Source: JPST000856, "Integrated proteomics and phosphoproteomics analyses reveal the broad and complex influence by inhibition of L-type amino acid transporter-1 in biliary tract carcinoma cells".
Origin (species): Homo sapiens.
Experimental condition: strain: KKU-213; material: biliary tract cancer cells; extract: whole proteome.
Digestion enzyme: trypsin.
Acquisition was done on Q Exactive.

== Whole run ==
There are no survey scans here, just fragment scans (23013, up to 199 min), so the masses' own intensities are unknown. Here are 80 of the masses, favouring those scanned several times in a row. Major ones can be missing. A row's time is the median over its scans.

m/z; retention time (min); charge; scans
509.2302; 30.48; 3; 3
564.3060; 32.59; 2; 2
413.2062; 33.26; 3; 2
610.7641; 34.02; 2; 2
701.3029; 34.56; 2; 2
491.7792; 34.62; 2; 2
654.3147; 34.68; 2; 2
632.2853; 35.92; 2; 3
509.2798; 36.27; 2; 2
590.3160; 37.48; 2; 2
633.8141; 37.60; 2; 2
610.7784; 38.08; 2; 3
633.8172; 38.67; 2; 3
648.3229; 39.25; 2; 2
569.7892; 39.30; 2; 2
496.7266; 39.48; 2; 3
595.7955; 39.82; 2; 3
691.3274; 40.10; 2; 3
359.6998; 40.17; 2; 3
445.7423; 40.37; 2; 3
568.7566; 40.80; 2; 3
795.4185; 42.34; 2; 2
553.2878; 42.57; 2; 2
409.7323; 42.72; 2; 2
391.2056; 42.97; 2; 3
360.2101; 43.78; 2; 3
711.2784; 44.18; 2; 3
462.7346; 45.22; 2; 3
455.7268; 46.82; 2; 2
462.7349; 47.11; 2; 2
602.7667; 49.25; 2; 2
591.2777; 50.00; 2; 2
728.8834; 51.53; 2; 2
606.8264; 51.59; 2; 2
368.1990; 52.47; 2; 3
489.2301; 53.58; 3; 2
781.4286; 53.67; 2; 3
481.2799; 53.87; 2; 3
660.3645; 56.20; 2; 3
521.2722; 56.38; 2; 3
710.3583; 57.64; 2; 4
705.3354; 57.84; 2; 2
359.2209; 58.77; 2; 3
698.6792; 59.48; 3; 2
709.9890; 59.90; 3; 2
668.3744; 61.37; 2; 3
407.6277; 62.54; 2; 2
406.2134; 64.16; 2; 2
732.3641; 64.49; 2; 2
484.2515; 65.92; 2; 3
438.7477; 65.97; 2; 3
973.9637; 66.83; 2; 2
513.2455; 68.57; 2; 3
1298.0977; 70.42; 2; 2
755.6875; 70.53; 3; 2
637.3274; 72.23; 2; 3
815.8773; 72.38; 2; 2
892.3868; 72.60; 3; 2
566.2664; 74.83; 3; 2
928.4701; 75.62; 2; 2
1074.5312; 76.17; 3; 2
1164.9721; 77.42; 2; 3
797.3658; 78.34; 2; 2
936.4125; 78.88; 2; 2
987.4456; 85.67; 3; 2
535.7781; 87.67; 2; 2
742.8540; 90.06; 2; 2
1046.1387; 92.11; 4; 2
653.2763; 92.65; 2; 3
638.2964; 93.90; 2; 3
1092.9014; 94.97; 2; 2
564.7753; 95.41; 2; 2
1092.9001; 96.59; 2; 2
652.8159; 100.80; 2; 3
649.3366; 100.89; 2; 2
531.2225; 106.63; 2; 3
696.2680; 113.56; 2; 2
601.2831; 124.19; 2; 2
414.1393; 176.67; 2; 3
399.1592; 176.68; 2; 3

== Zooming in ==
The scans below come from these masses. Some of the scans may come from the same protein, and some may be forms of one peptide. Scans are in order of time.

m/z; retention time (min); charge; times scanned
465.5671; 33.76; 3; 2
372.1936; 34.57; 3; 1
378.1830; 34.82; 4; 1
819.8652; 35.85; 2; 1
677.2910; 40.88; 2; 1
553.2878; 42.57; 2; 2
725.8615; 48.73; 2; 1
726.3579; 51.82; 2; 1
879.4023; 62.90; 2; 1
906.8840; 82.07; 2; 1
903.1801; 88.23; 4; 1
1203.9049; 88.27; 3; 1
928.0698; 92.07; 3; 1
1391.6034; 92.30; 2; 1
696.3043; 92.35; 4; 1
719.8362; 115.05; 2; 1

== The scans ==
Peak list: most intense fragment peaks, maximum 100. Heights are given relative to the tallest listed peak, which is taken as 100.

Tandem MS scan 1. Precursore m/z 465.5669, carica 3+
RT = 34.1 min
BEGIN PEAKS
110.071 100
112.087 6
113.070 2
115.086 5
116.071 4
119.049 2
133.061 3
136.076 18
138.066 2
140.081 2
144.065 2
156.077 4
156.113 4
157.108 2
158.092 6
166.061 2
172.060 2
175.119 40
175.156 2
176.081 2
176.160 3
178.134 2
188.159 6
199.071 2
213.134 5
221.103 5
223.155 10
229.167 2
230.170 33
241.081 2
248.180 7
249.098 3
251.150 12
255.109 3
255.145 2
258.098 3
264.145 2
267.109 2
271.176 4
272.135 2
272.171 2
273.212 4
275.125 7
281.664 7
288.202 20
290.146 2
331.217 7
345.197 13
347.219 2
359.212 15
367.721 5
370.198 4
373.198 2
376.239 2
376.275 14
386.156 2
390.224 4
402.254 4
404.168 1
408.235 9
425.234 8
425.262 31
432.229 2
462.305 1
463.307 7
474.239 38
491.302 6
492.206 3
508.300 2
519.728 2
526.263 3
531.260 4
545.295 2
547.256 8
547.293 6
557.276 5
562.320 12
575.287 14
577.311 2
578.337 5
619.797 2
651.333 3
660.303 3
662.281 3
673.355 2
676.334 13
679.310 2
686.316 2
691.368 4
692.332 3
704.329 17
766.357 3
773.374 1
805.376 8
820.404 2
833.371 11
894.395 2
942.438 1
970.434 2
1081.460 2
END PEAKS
Sequences that fit:
1. (tmt)-EDTEEHHLR, very strong
From: Heterogeneous nuclear ribonucleoproteins A2/B1 (HNRNPA2B1, P22626) (or a close relative)
Assignments: y1 at 175.119 | y2 at 288.202 | y3 at 425.262 | y3^2+ at 213.134 | y4 at 562.320 | y4^2+ at 281.664 | y5 at 691.368 | y6 at 820.404 | b1 at 359.212 | b2 at 474.239 | b3 at 575.287 | b4 at 704.329 | b5 at 833.371 | b6 at 970.434 | y1-H2O at 157.108 | y1-NH3 at 158.092 | y2-NH3 at 271.176 | y3-NH3 at 408.235 | y4-NH3 at 545.295 | y5-H2O at 673.355 | b3-H2O at 557.276 | b4-H2O at 686.316 | a1 at 331.217 | a3 at 547.293 | a4 at 676.334 | a5 at 805.376 | a6 at 942.438 | HL-CO internal at 223.155 | EH-H2O internal at 249.098 | HL internal at 251.150 | EH internal at 267.109 | HH internal at 275.125 | EHH-H2O internal at 386.156 | EHH internal at 404.168 | immonium H at 110.071 | immonium R-NH3 at 112.087 | intact tag at 230.170

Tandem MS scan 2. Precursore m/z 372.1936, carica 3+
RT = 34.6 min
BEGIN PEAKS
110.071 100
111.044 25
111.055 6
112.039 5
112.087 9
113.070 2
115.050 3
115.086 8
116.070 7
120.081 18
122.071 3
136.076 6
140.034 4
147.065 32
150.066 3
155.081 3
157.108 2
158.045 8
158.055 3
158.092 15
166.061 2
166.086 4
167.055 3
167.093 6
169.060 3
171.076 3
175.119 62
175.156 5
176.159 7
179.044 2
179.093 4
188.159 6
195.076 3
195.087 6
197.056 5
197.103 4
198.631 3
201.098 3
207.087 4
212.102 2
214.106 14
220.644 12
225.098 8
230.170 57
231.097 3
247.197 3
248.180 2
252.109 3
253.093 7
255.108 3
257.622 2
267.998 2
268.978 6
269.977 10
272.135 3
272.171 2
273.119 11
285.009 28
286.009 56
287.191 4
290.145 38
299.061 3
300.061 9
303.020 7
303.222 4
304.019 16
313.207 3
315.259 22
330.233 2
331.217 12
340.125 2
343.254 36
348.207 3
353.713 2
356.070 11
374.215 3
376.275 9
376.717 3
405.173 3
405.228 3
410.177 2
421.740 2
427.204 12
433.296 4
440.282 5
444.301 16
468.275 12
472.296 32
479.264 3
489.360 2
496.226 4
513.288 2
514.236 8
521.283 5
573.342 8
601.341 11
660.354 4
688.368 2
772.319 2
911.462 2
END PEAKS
Sequences that fit:
1. (tmt)-LEESHN(deam)R, very strong
From: Cell cycle and apoptosis regulator protein 2 (CCAR2, Q8N163)
Assignments: y1 at 175.119 | y2 at 290.145 | y3 at 427.204 | y3^2+ at 214.106 | y4 at 514.236 | y4^2+ at 257.622 | y6 at 772.319 | b1 at 343.254 | b2 at 472.296 | b3 at 601.341 | b4 at 688.368 | y1-H2O at 157.108 | y1-NH3 at 158.092 | y2-H2O at 272.135 | y2-NH3 at 273.119 | y3-NH3 at 410.177 | y4-H2O at 496.226 | a1 at 315.259 | a2 at 444.301 | a3 at 573.342 | SH-CO internal at 197.103 | SH-H2O internal at 207.087 | SH internal at 225.098 | HN(deam) internal at 253.093 | SHN(deam) internal at 340.125 | immonium H at 110.071 | immonium R-NH3 at 112.087 | intact tag at 230.170

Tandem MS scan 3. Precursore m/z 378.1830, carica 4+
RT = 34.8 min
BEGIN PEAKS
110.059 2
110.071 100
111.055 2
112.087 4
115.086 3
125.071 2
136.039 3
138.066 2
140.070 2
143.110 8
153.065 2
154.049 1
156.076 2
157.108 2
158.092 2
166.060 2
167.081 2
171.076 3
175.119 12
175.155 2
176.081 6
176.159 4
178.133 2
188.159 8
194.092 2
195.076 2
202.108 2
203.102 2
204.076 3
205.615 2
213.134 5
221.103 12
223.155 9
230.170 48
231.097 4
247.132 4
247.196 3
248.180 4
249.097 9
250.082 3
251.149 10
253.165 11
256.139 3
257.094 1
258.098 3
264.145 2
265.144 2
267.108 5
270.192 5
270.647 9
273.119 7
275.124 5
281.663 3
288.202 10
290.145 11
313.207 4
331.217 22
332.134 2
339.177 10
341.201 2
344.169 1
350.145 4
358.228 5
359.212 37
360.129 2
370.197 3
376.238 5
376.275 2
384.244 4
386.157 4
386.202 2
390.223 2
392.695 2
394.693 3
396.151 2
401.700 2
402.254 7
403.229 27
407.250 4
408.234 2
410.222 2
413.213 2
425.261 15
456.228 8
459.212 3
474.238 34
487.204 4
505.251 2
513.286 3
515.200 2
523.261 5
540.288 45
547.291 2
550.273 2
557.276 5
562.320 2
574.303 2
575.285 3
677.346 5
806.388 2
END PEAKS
Relative to scan 1, the neutral mass is about 115.02 Da heavier. The peaks in common include that scan's b1, b2 and b3. Moved by the same mass, divided by the ion's charge: scan 1's y1 to 290.145 (y2 here), y2 to 403.229 (y3 here), y3 to 540.288 (y4 here), y3^2+ to 270.647 (y4^2+ here), y4 to 677.346 (y5 here).
Sequences that fit:
1. (tmt)-EDTEEHHLRD, very strong
From: Heterogeneous nuclear ribonucleoproteins A2/B1 (HNRNPA2B1, P22626) (or a close relative)
Assignments: y2 at 290.145 | y3 at 403.229 | y4 at 540.288 | y4^2+ at 270.647 | y5 at 677.346 | y5^2+ at 339.177 | y6 at 806.388 | b1 at 359.212 | b2 at 474.238 | b3 at 575.285 | y2-NH3 at 273.119 | y3-NH3 at 386.202 | y4-NH3 at 523.261 | y6-H2O^2+ at 394.693 | y7-H2O^2+ at 459.212 | b2-H2O at 456.228 | b3-H2O at 557.276 | a1 at 331.217 | a3 at 547.291 | TE-CO internal at 203.102 | HL-CO internal at 223.155 | TE internal at 231.097 | HH-CO internal at 247.132 | EH-H2O internal at 249.097 | HL internal at 251.149 | EH internal at 267.108 | LR internal at 270.192 | HH internal at 275.124 | EEH internal at 396.151 | HLR internal at 407.250 | immonium H at 110.071 | immonium R-NH3 at 112.087 | intact tag at 230.170

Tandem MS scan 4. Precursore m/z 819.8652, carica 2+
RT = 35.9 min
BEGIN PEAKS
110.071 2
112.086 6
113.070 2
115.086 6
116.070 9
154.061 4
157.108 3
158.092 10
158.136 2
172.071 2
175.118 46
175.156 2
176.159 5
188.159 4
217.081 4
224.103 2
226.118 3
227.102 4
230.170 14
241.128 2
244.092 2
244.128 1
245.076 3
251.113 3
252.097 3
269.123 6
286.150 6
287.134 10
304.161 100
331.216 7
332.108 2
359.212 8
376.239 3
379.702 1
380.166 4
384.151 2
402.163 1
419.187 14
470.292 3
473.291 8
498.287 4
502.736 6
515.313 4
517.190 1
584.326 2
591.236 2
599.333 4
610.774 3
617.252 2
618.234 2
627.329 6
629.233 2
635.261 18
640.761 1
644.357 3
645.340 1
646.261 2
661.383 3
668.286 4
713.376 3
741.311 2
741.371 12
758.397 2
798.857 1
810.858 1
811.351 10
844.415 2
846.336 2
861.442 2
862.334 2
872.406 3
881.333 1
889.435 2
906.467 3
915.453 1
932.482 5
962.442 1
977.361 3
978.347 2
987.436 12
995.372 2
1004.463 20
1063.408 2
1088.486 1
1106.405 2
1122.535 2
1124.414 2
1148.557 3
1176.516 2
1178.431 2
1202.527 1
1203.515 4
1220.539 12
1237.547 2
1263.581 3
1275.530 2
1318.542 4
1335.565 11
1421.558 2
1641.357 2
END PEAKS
Sequences that fit:
1. (tmt)-ERENMDTDDER, very strong
From: 60S ribosomal export protein NMD3 (NMD3, Q96D46)
Assignments: y1 at 175.118 | y2 at 304.161 | y3 at 419.187 | y5 at 635.261 | y7 at 881.333 | y8 at 995.372 | y9 at 1124.414 | y10^2+ at 640.761 | b1 at 359.212 | b2 at 515.313 | b3 at 644.357 | b4 at 758.397 | b5 at 889.435 | b6 at 1004.463 | b6^2+ at 502.736 | b8 at 1220.539 | b8^2+ at 610.774 | b9 at 1335.565 | b9^2+ at 668.286 | y1-H2O at 157.108 | y1-NH3 at 158.092 | y2-H2O at 286.150 | y2-NH3 at 287.134 | y3-NH3 at 402.163 | y4-NH3 at 517.190 | y5-H2O at 617.252 | y5-NH3 at 618.234 | y8-H2O at 977.361 | y8-NH3 at 978.347 | y9-H2O at 1106.405 | b2-NH3 at 498.287 | b3-NH3 at 627.329 | b4-NH3 at 741.371 | b5-NH3 at 872.406 | b6-NH3 at 987.436 | b7-NH3 at 1088.486 | b8-H2O at 1202.527 | b8-NH3 at 1203.515 | b9-NH3 at 1318.542 | a1 at 331.216 | a5 at 861.442 | prec-H2O^2+ at 810.858 | prec-NH3^2+ at 811.351 | DT internal at 217.081 | EN internal at 244.092 | DE internal at 245.076 | DTD internal at 332.108 | immonium R-NH3 at 112.086 | intact tag at 230.170

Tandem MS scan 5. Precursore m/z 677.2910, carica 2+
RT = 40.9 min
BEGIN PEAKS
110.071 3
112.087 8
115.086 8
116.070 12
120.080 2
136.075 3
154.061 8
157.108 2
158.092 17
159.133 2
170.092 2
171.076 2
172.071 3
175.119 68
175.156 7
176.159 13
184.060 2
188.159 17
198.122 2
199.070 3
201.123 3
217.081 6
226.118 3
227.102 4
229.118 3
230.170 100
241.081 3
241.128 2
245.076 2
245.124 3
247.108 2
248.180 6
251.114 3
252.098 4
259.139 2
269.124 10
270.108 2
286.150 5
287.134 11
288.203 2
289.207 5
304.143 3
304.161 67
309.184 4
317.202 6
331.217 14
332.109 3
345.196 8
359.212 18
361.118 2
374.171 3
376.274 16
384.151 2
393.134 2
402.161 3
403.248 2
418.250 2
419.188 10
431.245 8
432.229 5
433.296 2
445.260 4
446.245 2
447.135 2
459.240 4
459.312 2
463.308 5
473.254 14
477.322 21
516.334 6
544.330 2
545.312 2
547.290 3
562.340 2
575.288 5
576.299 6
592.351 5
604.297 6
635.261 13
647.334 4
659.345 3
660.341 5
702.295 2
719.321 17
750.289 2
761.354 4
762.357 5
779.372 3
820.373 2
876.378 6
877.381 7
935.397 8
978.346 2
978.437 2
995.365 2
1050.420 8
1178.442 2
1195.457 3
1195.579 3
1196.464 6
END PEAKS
Relative to scan 4, the neutral mass is about 285.15 Da lighter. The peaks in common include that scan's b1, y1, y2, y3, y5 and y8. Moved by the same mass: scan 4's b4 to 473.254 (b2 here), b5 to 604.297 (b3 here), b6 to 719.321 (b4 here), b8 to 935.397 (b6 here), b9 to 1050.420 (b7 here).
Sequences that fit:
1. (tmt)-ENMDTDDER, very strong
From: 60S ribosomal export protein NMD3 (NMD3, Q96D46)
Assignments: y1 at 175.119 | y2 at 304.161 | y3 at 419.188 | y5 at 635.261 | y6 at 750.289 | y8 at 995.365 | b1 at 359.212 | b2 at 473.254 | b3 at 604.297 | b4 at 719.321 | b5 at 820.373 | b6 at 935.397 | b7 at 1050.420 | y1-H2O at 157.108 | y1-NH3 at 158.092 | y2-H2O at 286.150 | y2-NH3 at 287.134 | y3-NH3 at 402.161 | y8-NH3 at 978.346 | b4-NH3 at 702.295 | a1 at 331.217 | a2 at 445.260 | a3 at 576.299 | DT-H2O internal at 199.070 | DT internal at 217.081 | DE internal at 245.076 | DTD internal at 332.109 | NMD internal at 361.118 | DTDD internal at 447.135 | immonium R-NH3 at 112.087 | intact tag at 230.170

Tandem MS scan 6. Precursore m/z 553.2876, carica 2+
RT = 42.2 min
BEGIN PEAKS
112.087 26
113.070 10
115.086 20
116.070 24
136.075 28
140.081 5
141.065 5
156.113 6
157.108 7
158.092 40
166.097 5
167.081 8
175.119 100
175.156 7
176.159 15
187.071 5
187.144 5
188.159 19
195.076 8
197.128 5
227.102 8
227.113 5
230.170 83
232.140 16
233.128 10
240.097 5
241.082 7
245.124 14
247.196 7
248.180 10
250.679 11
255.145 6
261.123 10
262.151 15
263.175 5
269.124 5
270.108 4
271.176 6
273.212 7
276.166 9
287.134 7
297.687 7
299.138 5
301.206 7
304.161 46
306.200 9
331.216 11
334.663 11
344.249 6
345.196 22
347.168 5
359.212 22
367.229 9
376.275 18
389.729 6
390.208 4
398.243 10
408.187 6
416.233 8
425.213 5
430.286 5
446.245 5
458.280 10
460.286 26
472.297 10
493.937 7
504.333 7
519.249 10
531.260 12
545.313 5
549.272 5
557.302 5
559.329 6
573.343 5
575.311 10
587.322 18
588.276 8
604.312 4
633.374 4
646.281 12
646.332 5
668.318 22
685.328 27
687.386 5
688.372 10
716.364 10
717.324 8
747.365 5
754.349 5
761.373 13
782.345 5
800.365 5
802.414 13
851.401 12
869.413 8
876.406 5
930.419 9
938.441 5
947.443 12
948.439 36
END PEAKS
Sequences that fit:
1. (tmt)-DLEEQSR, moderate
From: DCC-interacting protein 13-alpha (APPL1, Q9UKG1), if the peptide is right
Assignments: y1 at 175.119 | y2 at 262.151 | y3 at 390.208 | y4 at 519.249 | y6 at 761.373 | b1 at 345.196 | b2 at 458.280 | b3 at 587.322 | b4 at 716.364 | y1-H2O at 157.108 | y1-NH3 at 158.092 | y2-NH3 at 245.124 | a2 at 430.286 | a3 at 559.329 | a4 at 688.372 | immonium R-NH3 at 112.087 | intact tag at 230.170

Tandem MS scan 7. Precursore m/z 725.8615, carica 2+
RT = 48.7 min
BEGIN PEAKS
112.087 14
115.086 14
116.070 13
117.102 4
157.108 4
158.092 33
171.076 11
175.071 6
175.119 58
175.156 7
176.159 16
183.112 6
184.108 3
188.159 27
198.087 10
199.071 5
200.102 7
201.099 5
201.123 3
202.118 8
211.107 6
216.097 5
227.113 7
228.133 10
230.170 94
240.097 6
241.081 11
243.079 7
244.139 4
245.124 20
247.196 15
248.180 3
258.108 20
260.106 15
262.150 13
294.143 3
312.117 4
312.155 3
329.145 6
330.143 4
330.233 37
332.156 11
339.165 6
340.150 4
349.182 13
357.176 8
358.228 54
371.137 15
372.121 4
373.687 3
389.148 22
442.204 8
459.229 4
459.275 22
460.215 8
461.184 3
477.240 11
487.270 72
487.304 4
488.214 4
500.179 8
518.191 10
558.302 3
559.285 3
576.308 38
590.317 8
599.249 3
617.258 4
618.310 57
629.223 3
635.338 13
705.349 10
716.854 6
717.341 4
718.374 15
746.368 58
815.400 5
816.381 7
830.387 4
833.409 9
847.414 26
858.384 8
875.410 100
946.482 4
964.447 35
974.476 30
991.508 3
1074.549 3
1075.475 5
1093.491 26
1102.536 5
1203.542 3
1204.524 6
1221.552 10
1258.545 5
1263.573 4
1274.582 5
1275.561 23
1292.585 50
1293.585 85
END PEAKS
Sequences that fit:
1. (tmt)-QEMQEVQSSR, very strong
From: Heterogeneous nuclear ribonucleoproteins A2/B1 (HNRNPA2B1, P22626)
Assignments: y1 at 175.119 | y2 at 262.150 | y3 at 349.182 | y4 at 477.240 | y5 at 576.308 | y6 at 705.349 | y7 at 833.409 | y8 at 964.447 | y9 at 1093.491 | b1 at 358.228 | b2 at 487.270 | b3 at 618.310 | b4 at 746.368 | b5 at 875.410 | b6 at 974.476 | b7 at 1102.536 | y1-H2O at 157.108 | y1-NH3 at 158.092 | y2-H2O at 244.139 | y2-NH3 at 245.124 | y3-NH3 at 332.156 | y4-H2O at 459.229 | y4-NH3 at 460.215 | y5-H2O at 558.302 | y5-NH3 at 559.285 | y7-H2O at 815.400 | y7-NH3 at 816.381 | y9-H2O at 1075.475 | b5-NH3 at 858.384 | a1 at 330.233 | a2 at 459.275 | a3 at 590.317 | a4 at 718.374 | a5 at 847.414 | a6 at 946.482 | prec-H2O^2+ at 716.854 | prec-NH3^2+ at 717.341 | SS internal at 175.071 | QS-H2O internal at 198.087 | QS internal at 216.097 | VQ internal at 228.133 | QE-H2O internal at 240.097 | QE internal at 258.108 | MQ internal at 260.106 | QEV-H2O internal at 339.165 | QEV internal at 357.176 | EMQ-H2O internal at 371.137 | EMQ internal at 389.148 | MQEV internal at 488.214 | EMQE internal at 518.191 | immonium R-NH3 at 112.087 | intact tag at 230.170

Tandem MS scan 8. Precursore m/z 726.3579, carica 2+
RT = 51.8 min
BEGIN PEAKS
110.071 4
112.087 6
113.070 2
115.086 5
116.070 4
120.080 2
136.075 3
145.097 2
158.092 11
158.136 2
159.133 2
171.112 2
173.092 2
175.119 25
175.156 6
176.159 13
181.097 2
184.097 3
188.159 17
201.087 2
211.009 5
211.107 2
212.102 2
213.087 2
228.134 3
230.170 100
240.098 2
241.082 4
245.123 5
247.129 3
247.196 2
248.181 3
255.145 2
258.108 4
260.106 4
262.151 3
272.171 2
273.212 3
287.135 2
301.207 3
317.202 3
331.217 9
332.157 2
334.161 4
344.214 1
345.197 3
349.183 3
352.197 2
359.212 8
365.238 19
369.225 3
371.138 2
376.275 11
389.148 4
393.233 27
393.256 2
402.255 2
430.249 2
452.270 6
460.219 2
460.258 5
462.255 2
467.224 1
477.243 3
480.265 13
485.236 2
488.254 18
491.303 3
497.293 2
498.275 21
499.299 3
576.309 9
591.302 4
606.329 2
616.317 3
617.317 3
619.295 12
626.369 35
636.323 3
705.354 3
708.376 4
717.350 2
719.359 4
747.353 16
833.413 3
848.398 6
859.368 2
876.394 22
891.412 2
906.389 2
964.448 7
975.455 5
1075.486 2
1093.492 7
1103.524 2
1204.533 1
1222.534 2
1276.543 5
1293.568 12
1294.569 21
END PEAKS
Relative to scan 7, this peptide measures about 0.99 Da heavier. The peaks in common include scan 7's y2, y3, y4, y5, y6, y7, y8 and y9. Shifted by that mass: scan 7's b1 to 359.212, b2 to 488.254, b3 to 619.295, b4 to 747.353, b5 to 876.394.
Sequences that fit:
1. (tmt)-Q(deam)EMQEVQSSR, strong
From: Heterogeneous nuclear ribonucleoproteins A2/B1 (HNRNPA2B1, P22626)
Assignments: y1 at 175.119 | y2 at 262.151 | y3 at 349.183 | y4 at 477.243 | y5 at 576.309 | y6 at 705.354 | y7 at 833.413 | y8 at 964.448 | y9 at 1093.492 | b1 at 359.212 | b2 at 488.254 | b3 at 619.295 | b4 at 747.353 | b5 at 876.394 | b6 at 975.455 | b7 at 1103.524 | y1-NH3 at 158.092 | y2-NH3 at 245.123 | y3-NH3 at 332.157 | y4-NH3 at 460.219 | y9-H2O at 1075.486 | b5-NH3 at 859.368 | a1 at 331.217 | a2 at 460.258 | a3 at 591.302 | a4 at 719.359 | a5 at 848.398 | prec-H2O^2+ at 717.350 | EMQ-H2O internal at 371.138 | EMQ internal at 389.148 | QEVQ internal at 485.236 | immonium R-NH3 at 112.087 | intact tag at 230.170

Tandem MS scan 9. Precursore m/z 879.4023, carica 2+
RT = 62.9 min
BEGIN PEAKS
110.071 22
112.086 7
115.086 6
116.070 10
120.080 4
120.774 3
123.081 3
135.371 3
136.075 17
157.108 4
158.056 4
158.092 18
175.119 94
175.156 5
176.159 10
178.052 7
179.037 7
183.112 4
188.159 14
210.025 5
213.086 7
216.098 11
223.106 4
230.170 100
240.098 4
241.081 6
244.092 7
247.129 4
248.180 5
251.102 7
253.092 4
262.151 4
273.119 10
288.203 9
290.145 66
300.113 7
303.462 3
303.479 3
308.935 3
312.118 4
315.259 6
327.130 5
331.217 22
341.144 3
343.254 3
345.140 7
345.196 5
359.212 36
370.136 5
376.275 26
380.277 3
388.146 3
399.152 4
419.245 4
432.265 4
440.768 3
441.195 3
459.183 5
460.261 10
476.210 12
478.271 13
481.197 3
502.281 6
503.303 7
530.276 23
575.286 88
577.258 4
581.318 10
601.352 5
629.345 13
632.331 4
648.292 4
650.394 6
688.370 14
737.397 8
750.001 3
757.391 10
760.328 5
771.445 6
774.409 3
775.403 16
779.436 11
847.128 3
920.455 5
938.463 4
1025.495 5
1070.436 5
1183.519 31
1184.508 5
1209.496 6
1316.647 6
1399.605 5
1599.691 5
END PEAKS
Sequences that fit:
1. (tmt)-ETN(deam)ISYSQEADDR, very strong
From: Alkyldihydroxyacetonephosphate synthase, peroxisomal (AGPS, O00116)
Assignments: y1 at 175.119 | y2 at 290.145 | y4 at 476.210 | y9 at 1070.436 | y10 at 1183.519 | y12 at 1399.605 | b1 at 359.212 | b2 at 460.261 | b3 at 575.286 | b4 at 688.370 | b5 at 775.403 | b6 at 938.463 | b7 at 1025.495 | y1-H2O at 157.108 | y1-NH3 at 158.092 | y2-NH3 at 273.119 | y3-NH3 at 388.146 | y4-NH3 at 459.183 | b5-H2O at 757.391 | b6-H2O at 920.455 | a1 at 331.217 | a2 at 432.265 | SQ internal at 216.098 | SY-CO internal at 223.106 | SY internal at 251.102 | SQE-H2O internal at 327.130 | SQE internal at 345.140 | immonium R-NH3 at 112.086 | immonium Y at 136.075 | intact tag at 230.170

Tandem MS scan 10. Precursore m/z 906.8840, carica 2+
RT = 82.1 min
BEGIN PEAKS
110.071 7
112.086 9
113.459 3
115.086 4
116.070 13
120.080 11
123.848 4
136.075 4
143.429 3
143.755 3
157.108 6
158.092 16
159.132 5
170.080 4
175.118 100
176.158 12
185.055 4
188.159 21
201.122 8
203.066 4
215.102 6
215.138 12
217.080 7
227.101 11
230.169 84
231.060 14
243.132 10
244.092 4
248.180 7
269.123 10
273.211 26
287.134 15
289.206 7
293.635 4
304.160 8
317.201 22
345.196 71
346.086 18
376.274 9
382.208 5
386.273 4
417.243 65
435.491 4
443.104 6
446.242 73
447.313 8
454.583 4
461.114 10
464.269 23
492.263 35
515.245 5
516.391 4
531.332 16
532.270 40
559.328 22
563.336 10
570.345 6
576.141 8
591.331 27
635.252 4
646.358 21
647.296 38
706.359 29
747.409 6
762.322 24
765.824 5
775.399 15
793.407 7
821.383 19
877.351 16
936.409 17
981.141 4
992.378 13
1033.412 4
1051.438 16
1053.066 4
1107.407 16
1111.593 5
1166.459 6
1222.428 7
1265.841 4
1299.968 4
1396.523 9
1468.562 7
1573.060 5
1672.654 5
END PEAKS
Sequences that fit:
1. (tmt)-DFVDDDDDDDLER, very strong
From: Spermatogenesis-defective protein 39 homolog (VIPAS39, Q9H9C1)
Assignments: y1 at 175.118 | y2 at 304.160 | y3 at 417.243 | y4 at 532.270 | y5 at 647.296 | y6 at 762.322 | y7 at 877.351 | y8 at 992.378 | y9 at 1107.407 | y10 at 1222.428 | y12 at 1468.562 | b1 at 345.196 | b2 at 492.263 | b3 at 591.331 | b4 at 706.359 | b5 at 821.383 | b6 at 936.409 | b7 at 1051.438 | b8 at 1166.459 | b10 at 1396.523 | y1-H2O at 157.108 | y1-NH3 at 158.092 | y2-NH3 at 287.134 | y4-NH3 at 515.245 | a1 at 317.201 | a2 at 464.269 | a3 at 563.336 | DD-CO internal at 203.066 | VD internal at 215.102 | LE-CO internal at 215.138 | DD internal at 231.060 | LE internal at 243.132 | DDD internal at 346.086 | DDDD internal at 461.114 | immonium R-NH3 at 112.086 | immonium F at 120.080 | intact tag at 230.169

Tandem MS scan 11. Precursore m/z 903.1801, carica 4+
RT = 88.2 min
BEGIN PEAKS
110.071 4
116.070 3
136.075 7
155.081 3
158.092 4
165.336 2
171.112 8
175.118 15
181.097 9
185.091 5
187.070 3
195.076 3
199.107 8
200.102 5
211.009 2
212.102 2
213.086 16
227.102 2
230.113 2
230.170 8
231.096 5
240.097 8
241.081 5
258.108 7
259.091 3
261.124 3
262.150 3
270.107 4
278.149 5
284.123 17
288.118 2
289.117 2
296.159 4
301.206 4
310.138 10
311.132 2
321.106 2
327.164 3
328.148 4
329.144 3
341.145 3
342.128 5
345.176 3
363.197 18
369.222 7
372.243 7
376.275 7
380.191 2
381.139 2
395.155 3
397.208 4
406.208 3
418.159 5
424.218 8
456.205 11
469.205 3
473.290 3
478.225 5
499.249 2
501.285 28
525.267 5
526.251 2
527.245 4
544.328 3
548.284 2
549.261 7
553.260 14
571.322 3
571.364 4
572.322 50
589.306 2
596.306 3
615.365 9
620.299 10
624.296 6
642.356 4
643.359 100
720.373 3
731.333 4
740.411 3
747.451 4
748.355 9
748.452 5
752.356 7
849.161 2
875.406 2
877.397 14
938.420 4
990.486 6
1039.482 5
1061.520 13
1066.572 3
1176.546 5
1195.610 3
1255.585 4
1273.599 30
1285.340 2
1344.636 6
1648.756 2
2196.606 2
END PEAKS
Sequences that fit:
1. (tmt)-AAEAAPPTQEAQGETEPTEQAPDALEQAADTSR, very strong
From: Cell cycle and apoptosis regulator protein 2 (CCAR2, Q8N163)
Assignments: y1 at 175.118 | y2 at 262.150 | y3 at 363.197 | y4 at 478.225 | y5 at 549.261 | y6 at 620.299 | y7 at 748.355 | y8 at 877.397 | y9 at 990.486 | y10 at 1061.520 | y11 at 1176.546 | y12 at 1273.599 | y13 at 1344.636 | b1 at 301.206 | b2 at 372.243 | b3 at 501.285 | b4 at 572.322 | b5 at 643.359 | b6 at 740.411 | b9 at 1066.572 | b10 at 1195.610 | y1-NH3 at 158.092 | y7-NH3 at 731.333 | y12-H2O at 1255.585 | a3 at 473.290 | a4 at 544.328 | a5 at 615.365 | PT-CO internal at 171.112 | PT-H2O internal at 181.097 | PD-CO internal at 185.091 | GE internal at 187.070 | PT internal at 199.107 | AQ internal at 200.102 | TQ-H2O internal at 212.102 | PD internal at 213.086 | EP internal at 227.102 | TQ internal at 230.113 | ET internal at 231.096 | QE-H2O internal at 240.097 | QE internal at 258.108 | GET-H2O internal at 270.107 | PPT-H2O internal at 278.149 | APD internal at 284.123 | GET internal at 288.118 | PPT internal at 296.159 | TEP-H2O internal at 310.138 | QEA-H2O internal at 311.132 | PTQ internal at 327.164 | TEP internal at 328.148 | QEA internal at 329.144 | PDAL internal at 397.208 | PPTQ internal at 424.218 | PTQE internal at 456.205 | PDALE internal at 526.251 | PTQEA internal at 527.245 | PPTQE internal at 553.260 | PPTQEA internal at 624.296 | intact tag at 230.170

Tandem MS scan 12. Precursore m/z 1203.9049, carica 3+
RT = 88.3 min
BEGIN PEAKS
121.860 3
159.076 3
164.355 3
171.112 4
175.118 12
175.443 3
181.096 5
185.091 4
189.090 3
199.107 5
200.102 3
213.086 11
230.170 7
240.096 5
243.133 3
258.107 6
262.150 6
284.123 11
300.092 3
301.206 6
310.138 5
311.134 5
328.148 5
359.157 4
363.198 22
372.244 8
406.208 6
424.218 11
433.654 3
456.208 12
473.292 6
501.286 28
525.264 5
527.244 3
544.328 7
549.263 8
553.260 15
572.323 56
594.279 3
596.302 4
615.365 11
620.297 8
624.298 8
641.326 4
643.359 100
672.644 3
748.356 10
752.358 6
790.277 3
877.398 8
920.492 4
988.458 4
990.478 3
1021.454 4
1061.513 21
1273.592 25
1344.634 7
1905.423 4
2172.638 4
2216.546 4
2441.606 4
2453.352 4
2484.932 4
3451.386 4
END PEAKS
Same neutral mass as scan 11, in a different charge state and at about the same time. The peaks in common include that scan's y5, y6, y7, y8, y9, y10, y12 and y13.
Sequences that fit:
1. (tmt)-AAEAAPPTQEAQGETEPTEQAPDALEQAADTSR, very strong
From: Cell cycle and apoptosis regulator protein 2 (CCAR2, Q8N163)
Assignments: y1 at 175.118 | y2 at 262.150 | y3 at 363.198 | y5 at 549.263 | y6 at 620.297 | y7 at 748.356 | y8 at 877.398 | y9 at 990.478 | y10 at 1061.513 | y12 at 1273.592 | y13 at 1344.634 | b1 at 301.206 | b2 at 372.244 | b3 at 501.286 | b4 at 572.323 | b5 at 643.359 | b8-H2O at 920.492 | a3 at 473.292 | a4 at 544.328 | a5 at 615.365 | PT-CO internal at 171.112 | PT-H2O internal at 181.096 | PD-CO internal at 185.091 | PT internal at 199.107 | AQ internal at 200.102 | PD internal at 213.086 | QE-H2O internal at 240.096 | LE internal at 243.133 | QE internal at 258.107 | APD internal at 284.123 | TEP-H2O internal at 310.138 | TEP internal at 328.148 | TQE internal at 359.157 | PPTQ internal at 424.218 | PTQE internal at 456.208 | PTQEA internal at 527.244 | PPTQE internal at 553.260 | PPTQEA internal at 624.298 | intact tag at 230.170

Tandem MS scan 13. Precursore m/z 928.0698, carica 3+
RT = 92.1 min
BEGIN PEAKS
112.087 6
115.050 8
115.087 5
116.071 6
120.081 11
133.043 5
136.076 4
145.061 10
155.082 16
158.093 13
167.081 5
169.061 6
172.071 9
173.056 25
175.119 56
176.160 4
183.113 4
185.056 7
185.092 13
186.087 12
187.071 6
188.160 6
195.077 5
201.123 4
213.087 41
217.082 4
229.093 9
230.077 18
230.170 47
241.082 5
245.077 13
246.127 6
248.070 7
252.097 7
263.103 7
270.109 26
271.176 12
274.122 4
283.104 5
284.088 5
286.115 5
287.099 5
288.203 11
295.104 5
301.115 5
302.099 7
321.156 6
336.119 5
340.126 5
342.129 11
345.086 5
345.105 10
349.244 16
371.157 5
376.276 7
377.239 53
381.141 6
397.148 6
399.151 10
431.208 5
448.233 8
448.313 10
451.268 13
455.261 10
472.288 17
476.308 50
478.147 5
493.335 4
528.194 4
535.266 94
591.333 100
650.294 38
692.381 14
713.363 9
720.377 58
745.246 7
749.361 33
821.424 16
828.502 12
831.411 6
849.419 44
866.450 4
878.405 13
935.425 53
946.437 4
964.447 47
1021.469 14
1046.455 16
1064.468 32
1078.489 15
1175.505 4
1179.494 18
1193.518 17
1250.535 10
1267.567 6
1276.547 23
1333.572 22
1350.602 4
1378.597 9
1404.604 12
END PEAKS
Sequences that fit:
1. (tmt)-FVDEEDGGDGQAGPDEGEVDSC(cam)LR, very strong
From: Actin-related protein 2/3 complex subunit 5 (ARPC5, O15511)
Assignments: y1 at 175.119 | y2 at 288.203 | y3 at 448.233 | y4 at 535.266 | y5 at 650.294 | y6 at 749.361 | y7 at 878.405 | y8 at 935.425 | y9 at 1064.468 | y10 at 1179.494 | y11 at 1276.547 | y12 at 1333.572 | y13 at 1404.604 | b1 at 377.239 | b2 at 476.308 | b3 at 591.333 | b4 at 720.377 | b5 at 849.419 | b6 at 964.447 | b7 at 1021.469 | b8 at 1078.489 | b9 at 1193.518 | b10 at 1250.535 | b11 at 1378.597 | y1-NH3 at 158.093 | y2-NH3 at 271.176 | y3-NH3 at 431.208 | y9-H2O at 1046.455 | b5-H2O at 831.411 | b6-H2O at 946.437 | b9-H2O at 1175.505 | a1 at 349.244 | a2 at 448.313 | a4 at 692.381 | a5 at 821.424 | a11 at 1350.602 | GG internal at 115.050 | DG-CO internal at 145.061 | GP internal at 155.082 | EG-H2O internal at 169.061 | DG internal at 173.056 | PD-CO internal at 185.092 | GQ internal at 186.087 | EG internal at 187.071 | PD internal at 213.087 | DE-CO internal at 217.082 | DGG internal at 230.077 | DE internal at 245.077 | C(cam)L-CO internal at 246.127 | SC(cam) internal at 248.070 | GPD internal at 270.109 | C(cam)L internal at 274.122 | EDG-H2O internal at 284.088 | GGDG internal at 287.099 | DGQ internal at 301.115 | EDG internal at 302.099 | PDE internal at 342.129 | DGGD internal at 345.105 | GPDE internal at 399.151 | PDEGE internal at 528.194 | immonium R-NH3 at 112.087 | immonium F at 120.081 | immonium C(cam) at 133.043 | intact tag at 230.170

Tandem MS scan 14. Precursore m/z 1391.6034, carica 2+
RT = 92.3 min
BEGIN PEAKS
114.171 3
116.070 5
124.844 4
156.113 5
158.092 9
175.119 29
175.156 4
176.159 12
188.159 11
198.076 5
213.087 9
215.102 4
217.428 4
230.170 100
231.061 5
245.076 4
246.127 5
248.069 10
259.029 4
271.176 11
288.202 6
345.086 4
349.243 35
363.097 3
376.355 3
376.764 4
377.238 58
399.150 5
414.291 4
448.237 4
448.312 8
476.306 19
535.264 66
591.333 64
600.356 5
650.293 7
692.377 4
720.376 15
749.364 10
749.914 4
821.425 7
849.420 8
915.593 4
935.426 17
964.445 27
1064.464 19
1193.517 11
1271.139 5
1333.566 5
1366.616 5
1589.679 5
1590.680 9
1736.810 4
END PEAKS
Same neutral mass as scan 13, at another charge and at about the same time. Recurring here: scan 13's y2, y3, y4, y5, y6, y8, y9 and y12.
Sequences that fit:
1. (tmt)-FVDEEDGGDGQAGPDEGEVDSC(cam)LR, very strong
From: Actin-related protein 2/3 complex subunit 5 (ARPC5, O15511)
Assignments: y1 at 175.119 | y2 at 288.202 | y3 at 448.237 | y4 at 535.264 | y5 at 650.293 | y6 at 749.364 | y8 at 935.426 | y9 at 1064.464 | y12 at 1333.566 | y15 at 1589.679 | b1 at 377.238 | b2 at 476.306 | b3 at 591.333 | b4 at 720.376 | b5 at 849.420 | b6 at 964.445 | b9 at 1193.517 | y1-NH3 at 158.092 | y2-NH3 at 271.176 | a1 at 349.243 | a2 at 448.312 | a4 at 692.377 | a5 at 821.425 | PD internal at 213.087 | VD internal at 215.102 | DE internal at 245.076 | SC(cam) internal at 248.069 | DSC(cam)-H2O internal at 345.086 | DSC(cam) internal at 363.097 | GPDE internal at 399.150 | intact tag at 230.170 | y15 M+1 at 1590.680

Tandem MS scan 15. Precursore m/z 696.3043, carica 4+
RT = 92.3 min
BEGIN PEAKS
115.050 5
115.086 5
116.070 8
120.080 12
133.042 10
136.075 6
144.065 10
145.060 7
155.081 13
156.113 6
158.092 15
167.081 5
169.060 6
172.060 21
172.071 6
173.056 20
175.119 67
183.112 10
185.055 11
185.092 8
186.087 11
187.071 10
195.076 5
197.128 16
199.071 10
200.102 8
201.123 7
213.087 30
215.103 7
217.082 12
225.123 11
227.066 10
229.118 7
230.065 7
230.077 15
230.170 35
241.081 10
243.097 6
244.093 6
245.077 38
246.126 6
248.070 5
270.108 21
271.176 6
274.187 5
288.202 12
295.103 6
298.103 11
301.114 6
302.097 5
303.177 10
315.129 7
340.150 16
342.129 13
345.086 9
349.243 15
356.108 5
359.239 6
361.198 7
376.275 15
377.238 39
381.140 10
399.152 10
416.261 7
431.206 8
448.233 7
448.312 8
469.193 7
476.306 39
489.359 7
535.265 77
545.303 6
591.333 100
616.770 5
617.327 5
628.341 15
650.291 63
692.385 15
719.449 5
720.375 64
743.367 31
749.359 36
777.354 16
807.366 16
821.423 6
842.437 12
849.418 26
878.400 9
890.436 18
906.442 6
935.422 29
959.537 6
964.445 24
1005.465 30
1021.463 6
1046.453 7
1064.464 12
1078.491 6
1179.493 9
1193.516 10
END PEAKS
Same neutral mass as scan 13, in a different charge state and at about the same time. The peaks in common include that scan's y3, y4, y5, y6, y7, y8, y9 and y10.
Sequences that fit:
1. (tmt)-FVDEEDGGDGQAGPDEGEVDSC(cam)LR, very strong
From: Actin-related protein 2/3 complex subunit 5 (ARPC5, O15511)
Assignments: y1 at 175.119 | y2 at 288.202 | y3 at 448.233 | y4 at 535.265 | y5 at 650.291 | y6 at 749.359 | y7 at 878.400 | y8 at 935.422 | y9 at 1064.464 | y10 at 1179.493 | b1 at 377.238 | b2 at 476.306 | b3 at 591.333 | b4 at 720.375 | b5 at 849.418 | b6 at 964.445 | b7 at 1021.463 | b8 at 1078.491 | b9 at 1193.516 | y1-NH3 at 158.092 | y2-NH3 at 271.176 | y3-NH3 at 431.206 | y9-H2O at 1046.453 | a1 at 349.243 | a2 at 448.312 | a4 at 692.385 | a5 at 821.423 | GG internal at 115.050 | DG-CO internal at 145.060 | GP internal at 155.081 | EG-H2O internal at 169.060 | DG internal at 173.056 | PD-CO internal at 185.092 | GQ internal at 186.087 | EG internal at 187.071 | QA internal at 200.102 | EV-CO internal at 201.123 | PD internal at 213.087 | VD internal at 215.103 | DE-CO internal at 217.082 | DE-H2O internal at 227.066 | EV internal at 229.118 | DGG internal at 230.077 | DE internal at 245.077 | SC(cam) internal at 248.070 | GPD internal at 270.108 | DGQ internal at 301.114 | EDG internal at 302.097 | PDE internal at 342.129 | GPDE internal at 399.152 | immonium F at 120.080 | immonium C(cam) at 133.042 | intact tag at 230.170

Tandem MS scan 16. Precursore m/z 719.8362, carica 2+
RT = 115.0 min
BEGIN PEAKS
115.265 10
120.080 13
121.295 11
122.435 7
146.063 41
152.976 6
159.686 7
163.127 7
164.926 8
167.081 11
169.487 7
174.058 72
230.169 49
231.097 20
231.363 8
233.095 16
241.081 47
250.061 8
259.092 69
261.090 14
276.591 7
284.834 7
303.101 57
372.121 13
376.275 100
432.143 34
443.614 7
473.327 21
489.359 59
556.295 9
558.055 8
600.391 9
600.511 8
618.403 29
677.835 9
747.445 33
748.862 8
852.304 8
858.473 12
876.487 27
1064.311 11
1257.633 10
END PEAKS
Sequences that fit:
1. (ac)-MEEMEEELK(tmt), very strong
From: E3 ubiquitin-protein ligase TRIM9 (TRIM9, Q9C026)
Assignments: y1 at 376.275 | y2 at 489.359 | y3 at 618.403 | y4 at 747.445 | y5 at 876.487 | b1 at 174.058 | b2 at 303.101 | b3 at 432.143 | y3-H2O at 600.391 | y5-H2O at 858.473 | a1 at 146.063 | EE-CO internal at 231.097 | EM-CO internal at 233.095 | EE-H2O internal at 241.081 | EE internal at 259.092 | EM internal at 261.090 | intact tag at 230.169

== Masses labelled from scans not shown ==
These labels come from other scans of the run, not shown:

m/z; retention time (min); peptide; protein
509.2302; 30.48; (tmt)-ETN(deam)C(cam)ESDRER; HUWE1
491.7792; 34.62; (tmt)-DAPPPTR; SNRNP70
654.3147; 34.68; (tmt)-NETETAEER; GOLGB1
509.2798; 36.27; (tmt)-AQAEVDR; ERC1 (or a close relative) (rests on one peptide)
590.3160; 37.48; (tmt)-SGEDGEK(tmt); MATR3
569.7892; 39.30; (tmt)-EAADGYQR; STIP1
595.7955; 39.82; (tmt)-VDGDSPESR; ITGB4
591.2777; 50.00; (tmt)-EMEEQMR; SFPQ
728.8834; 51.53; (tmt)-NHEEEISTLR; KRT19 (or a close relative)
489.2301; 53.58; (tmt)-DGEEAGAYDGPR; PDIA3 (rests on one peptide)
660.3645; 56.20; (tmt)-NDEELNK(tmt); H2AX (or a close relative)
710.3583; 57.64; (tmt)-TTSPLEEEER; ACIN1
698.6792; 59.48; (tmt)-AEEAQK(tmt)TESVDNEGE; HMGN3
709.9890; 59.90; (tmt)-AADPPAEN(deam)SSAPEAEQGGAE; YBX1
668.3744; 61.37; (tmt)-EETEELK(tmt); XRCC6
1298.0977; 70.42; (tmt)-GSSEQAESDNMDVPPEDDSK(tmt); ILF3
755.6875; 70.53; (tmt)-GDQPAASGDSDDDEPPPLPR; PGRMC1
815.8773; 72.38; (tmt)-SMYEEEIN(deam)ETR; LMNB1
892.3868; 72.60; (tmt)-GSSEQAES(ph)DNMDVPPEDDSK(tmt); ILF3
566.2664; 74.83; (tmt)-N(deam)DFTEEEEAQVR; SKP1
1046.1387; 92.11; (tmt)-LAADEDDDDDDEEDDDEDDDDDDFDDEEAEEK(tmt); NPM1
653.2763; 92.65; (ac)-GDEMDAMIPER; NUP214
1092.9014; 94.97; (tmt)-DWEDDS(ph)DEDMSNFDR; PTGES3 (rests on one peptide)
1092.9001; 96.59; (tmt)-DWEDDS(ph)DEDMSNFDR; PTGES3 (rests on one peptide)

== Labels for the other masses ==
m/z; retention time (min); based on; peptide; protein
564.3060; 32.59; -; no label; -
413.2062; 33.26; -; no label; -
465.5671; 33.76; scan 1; (tmt)-EDTEEHHLR; HNRNPA2B1 (or a close relative)
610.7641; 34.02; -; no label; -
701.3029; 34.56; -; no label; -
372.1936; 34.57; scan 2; (tmt)-LEESHN(deam)R; CCAR2
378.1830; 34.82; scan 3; (tmt)-EDTEEHHLRD; HNRNPA2B1 (or a close relative)
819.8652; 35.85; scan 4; (tmt)-ERENMDTDDER; NMD3
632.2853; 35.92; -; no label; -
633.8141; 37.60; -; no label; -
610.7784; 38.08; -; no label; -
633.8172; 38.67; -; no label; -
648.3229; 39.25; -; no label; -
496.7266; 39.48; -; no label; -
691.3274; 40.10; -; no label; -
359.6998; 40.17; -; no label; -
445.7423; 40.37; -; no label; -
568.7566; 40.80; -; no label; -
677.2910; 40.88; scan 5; (tmt)-ENMDTDDER; NMD3
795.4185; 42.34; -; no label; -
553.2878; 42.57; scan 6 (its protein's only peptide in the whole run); (tmt)-DLEEQSR (uncertain); APPL1, if the peptide is right (rests on one peptide)
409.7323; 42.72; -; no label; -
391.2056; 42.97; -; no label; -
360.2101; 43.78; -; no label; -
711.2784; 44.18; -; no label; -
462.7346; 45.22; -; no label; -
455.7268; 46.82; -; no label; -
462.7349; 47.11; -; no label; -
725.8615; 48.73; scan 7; (tmt)-QEMQEVQSSR; HNRNPA2B1
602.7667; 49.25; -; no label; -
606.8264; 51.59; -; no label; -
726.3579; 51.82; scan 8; (tmt)-Q(deam)EMQEVQSSR; HNRNPA2B1
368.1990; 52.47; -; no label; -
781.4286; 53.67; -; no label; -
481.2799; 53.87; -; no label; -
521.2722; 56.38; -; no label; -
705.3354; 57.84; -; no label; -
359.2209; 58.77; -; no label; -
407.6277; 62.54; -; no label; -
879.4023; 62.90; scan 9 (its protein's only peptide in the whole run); (tmt)-ETN(deam)ISYSQEADDR; AGPS (rests on one peptide)
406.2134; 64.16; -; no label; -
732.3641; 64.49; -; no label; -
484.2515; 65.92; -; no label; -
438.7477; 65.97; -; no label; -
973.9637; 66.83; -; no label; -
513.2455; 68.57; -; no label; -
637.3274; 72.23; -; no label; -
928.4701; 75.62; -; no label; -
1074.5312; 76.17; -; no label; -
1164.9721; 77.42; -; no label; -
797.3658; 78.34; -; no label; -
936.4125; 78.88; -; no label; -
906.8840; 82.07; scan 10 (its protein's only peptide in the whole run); (tmt)-DFVDDDDDDDLER; VIPAS39 (rests on one peptide)
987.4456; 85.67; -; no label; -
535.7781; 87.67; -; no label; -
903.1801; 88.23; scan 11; (tmt)-AAEAAPPTQEAQGETEPTEQAPDALEQAADTSR; CCAR2
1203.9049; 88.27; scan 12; (tmt)-AAEAAPPTQEAQGETEPTEQAPDALEQAADTSR; CCAR2
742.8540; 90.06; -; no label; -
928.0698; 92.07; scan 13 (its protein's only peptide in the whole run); (tmt)-FVDEEDGGDGQAGPDEGEVDSC(cam)LR; ARPC5 (rests on one peptide)
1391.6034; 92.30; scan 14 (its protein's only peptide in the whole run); (tmt)-FVDEEDGGDGQAGPDEGEVDSC(cam)LR; ARPC5 (rests on one peptide)
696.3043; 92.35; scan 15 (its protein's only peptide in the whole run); (tmt)-FVDEEDGGDGQAGPDEGEVDSC(cam)LR; ARPC5 (rests on one peptide)
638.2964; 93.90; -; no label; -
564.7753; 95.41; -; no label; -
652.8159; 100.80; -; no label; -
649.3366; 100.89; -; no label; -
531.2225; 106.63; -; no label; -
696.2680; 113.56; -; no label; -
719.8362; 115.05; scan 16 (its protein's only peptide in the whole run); (ac)-MEEMEEELK(tmt); TRIM9 (rests on one peptide)
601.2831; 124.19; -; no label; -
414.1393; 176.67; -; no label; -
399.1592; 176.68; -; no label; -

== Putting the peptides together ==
- Scans 1, 3, 7 and 8: 3 peptides of Heterogeneous nuclear ribonucleoproteins A2/B1 (HNRNPA2B1, P22626). These scans cover residues 121-130 and 191-200 of its 353 residues. 2 of the peptides could also come from a close relative.
- Scans 2, 11 and 12: 2 peptides of Cell cycle and apoptosis regulator protein 2 (CCAR2, Q8N163). These scans cover residues 447-479 and 840-846 of its 923 residues.
- Scans 4 and 5: 2 peptides of 60S ribosomal export protein NMD3 (NMD3, Q96D46). These scans cover residues 427-437 of its 503 residues.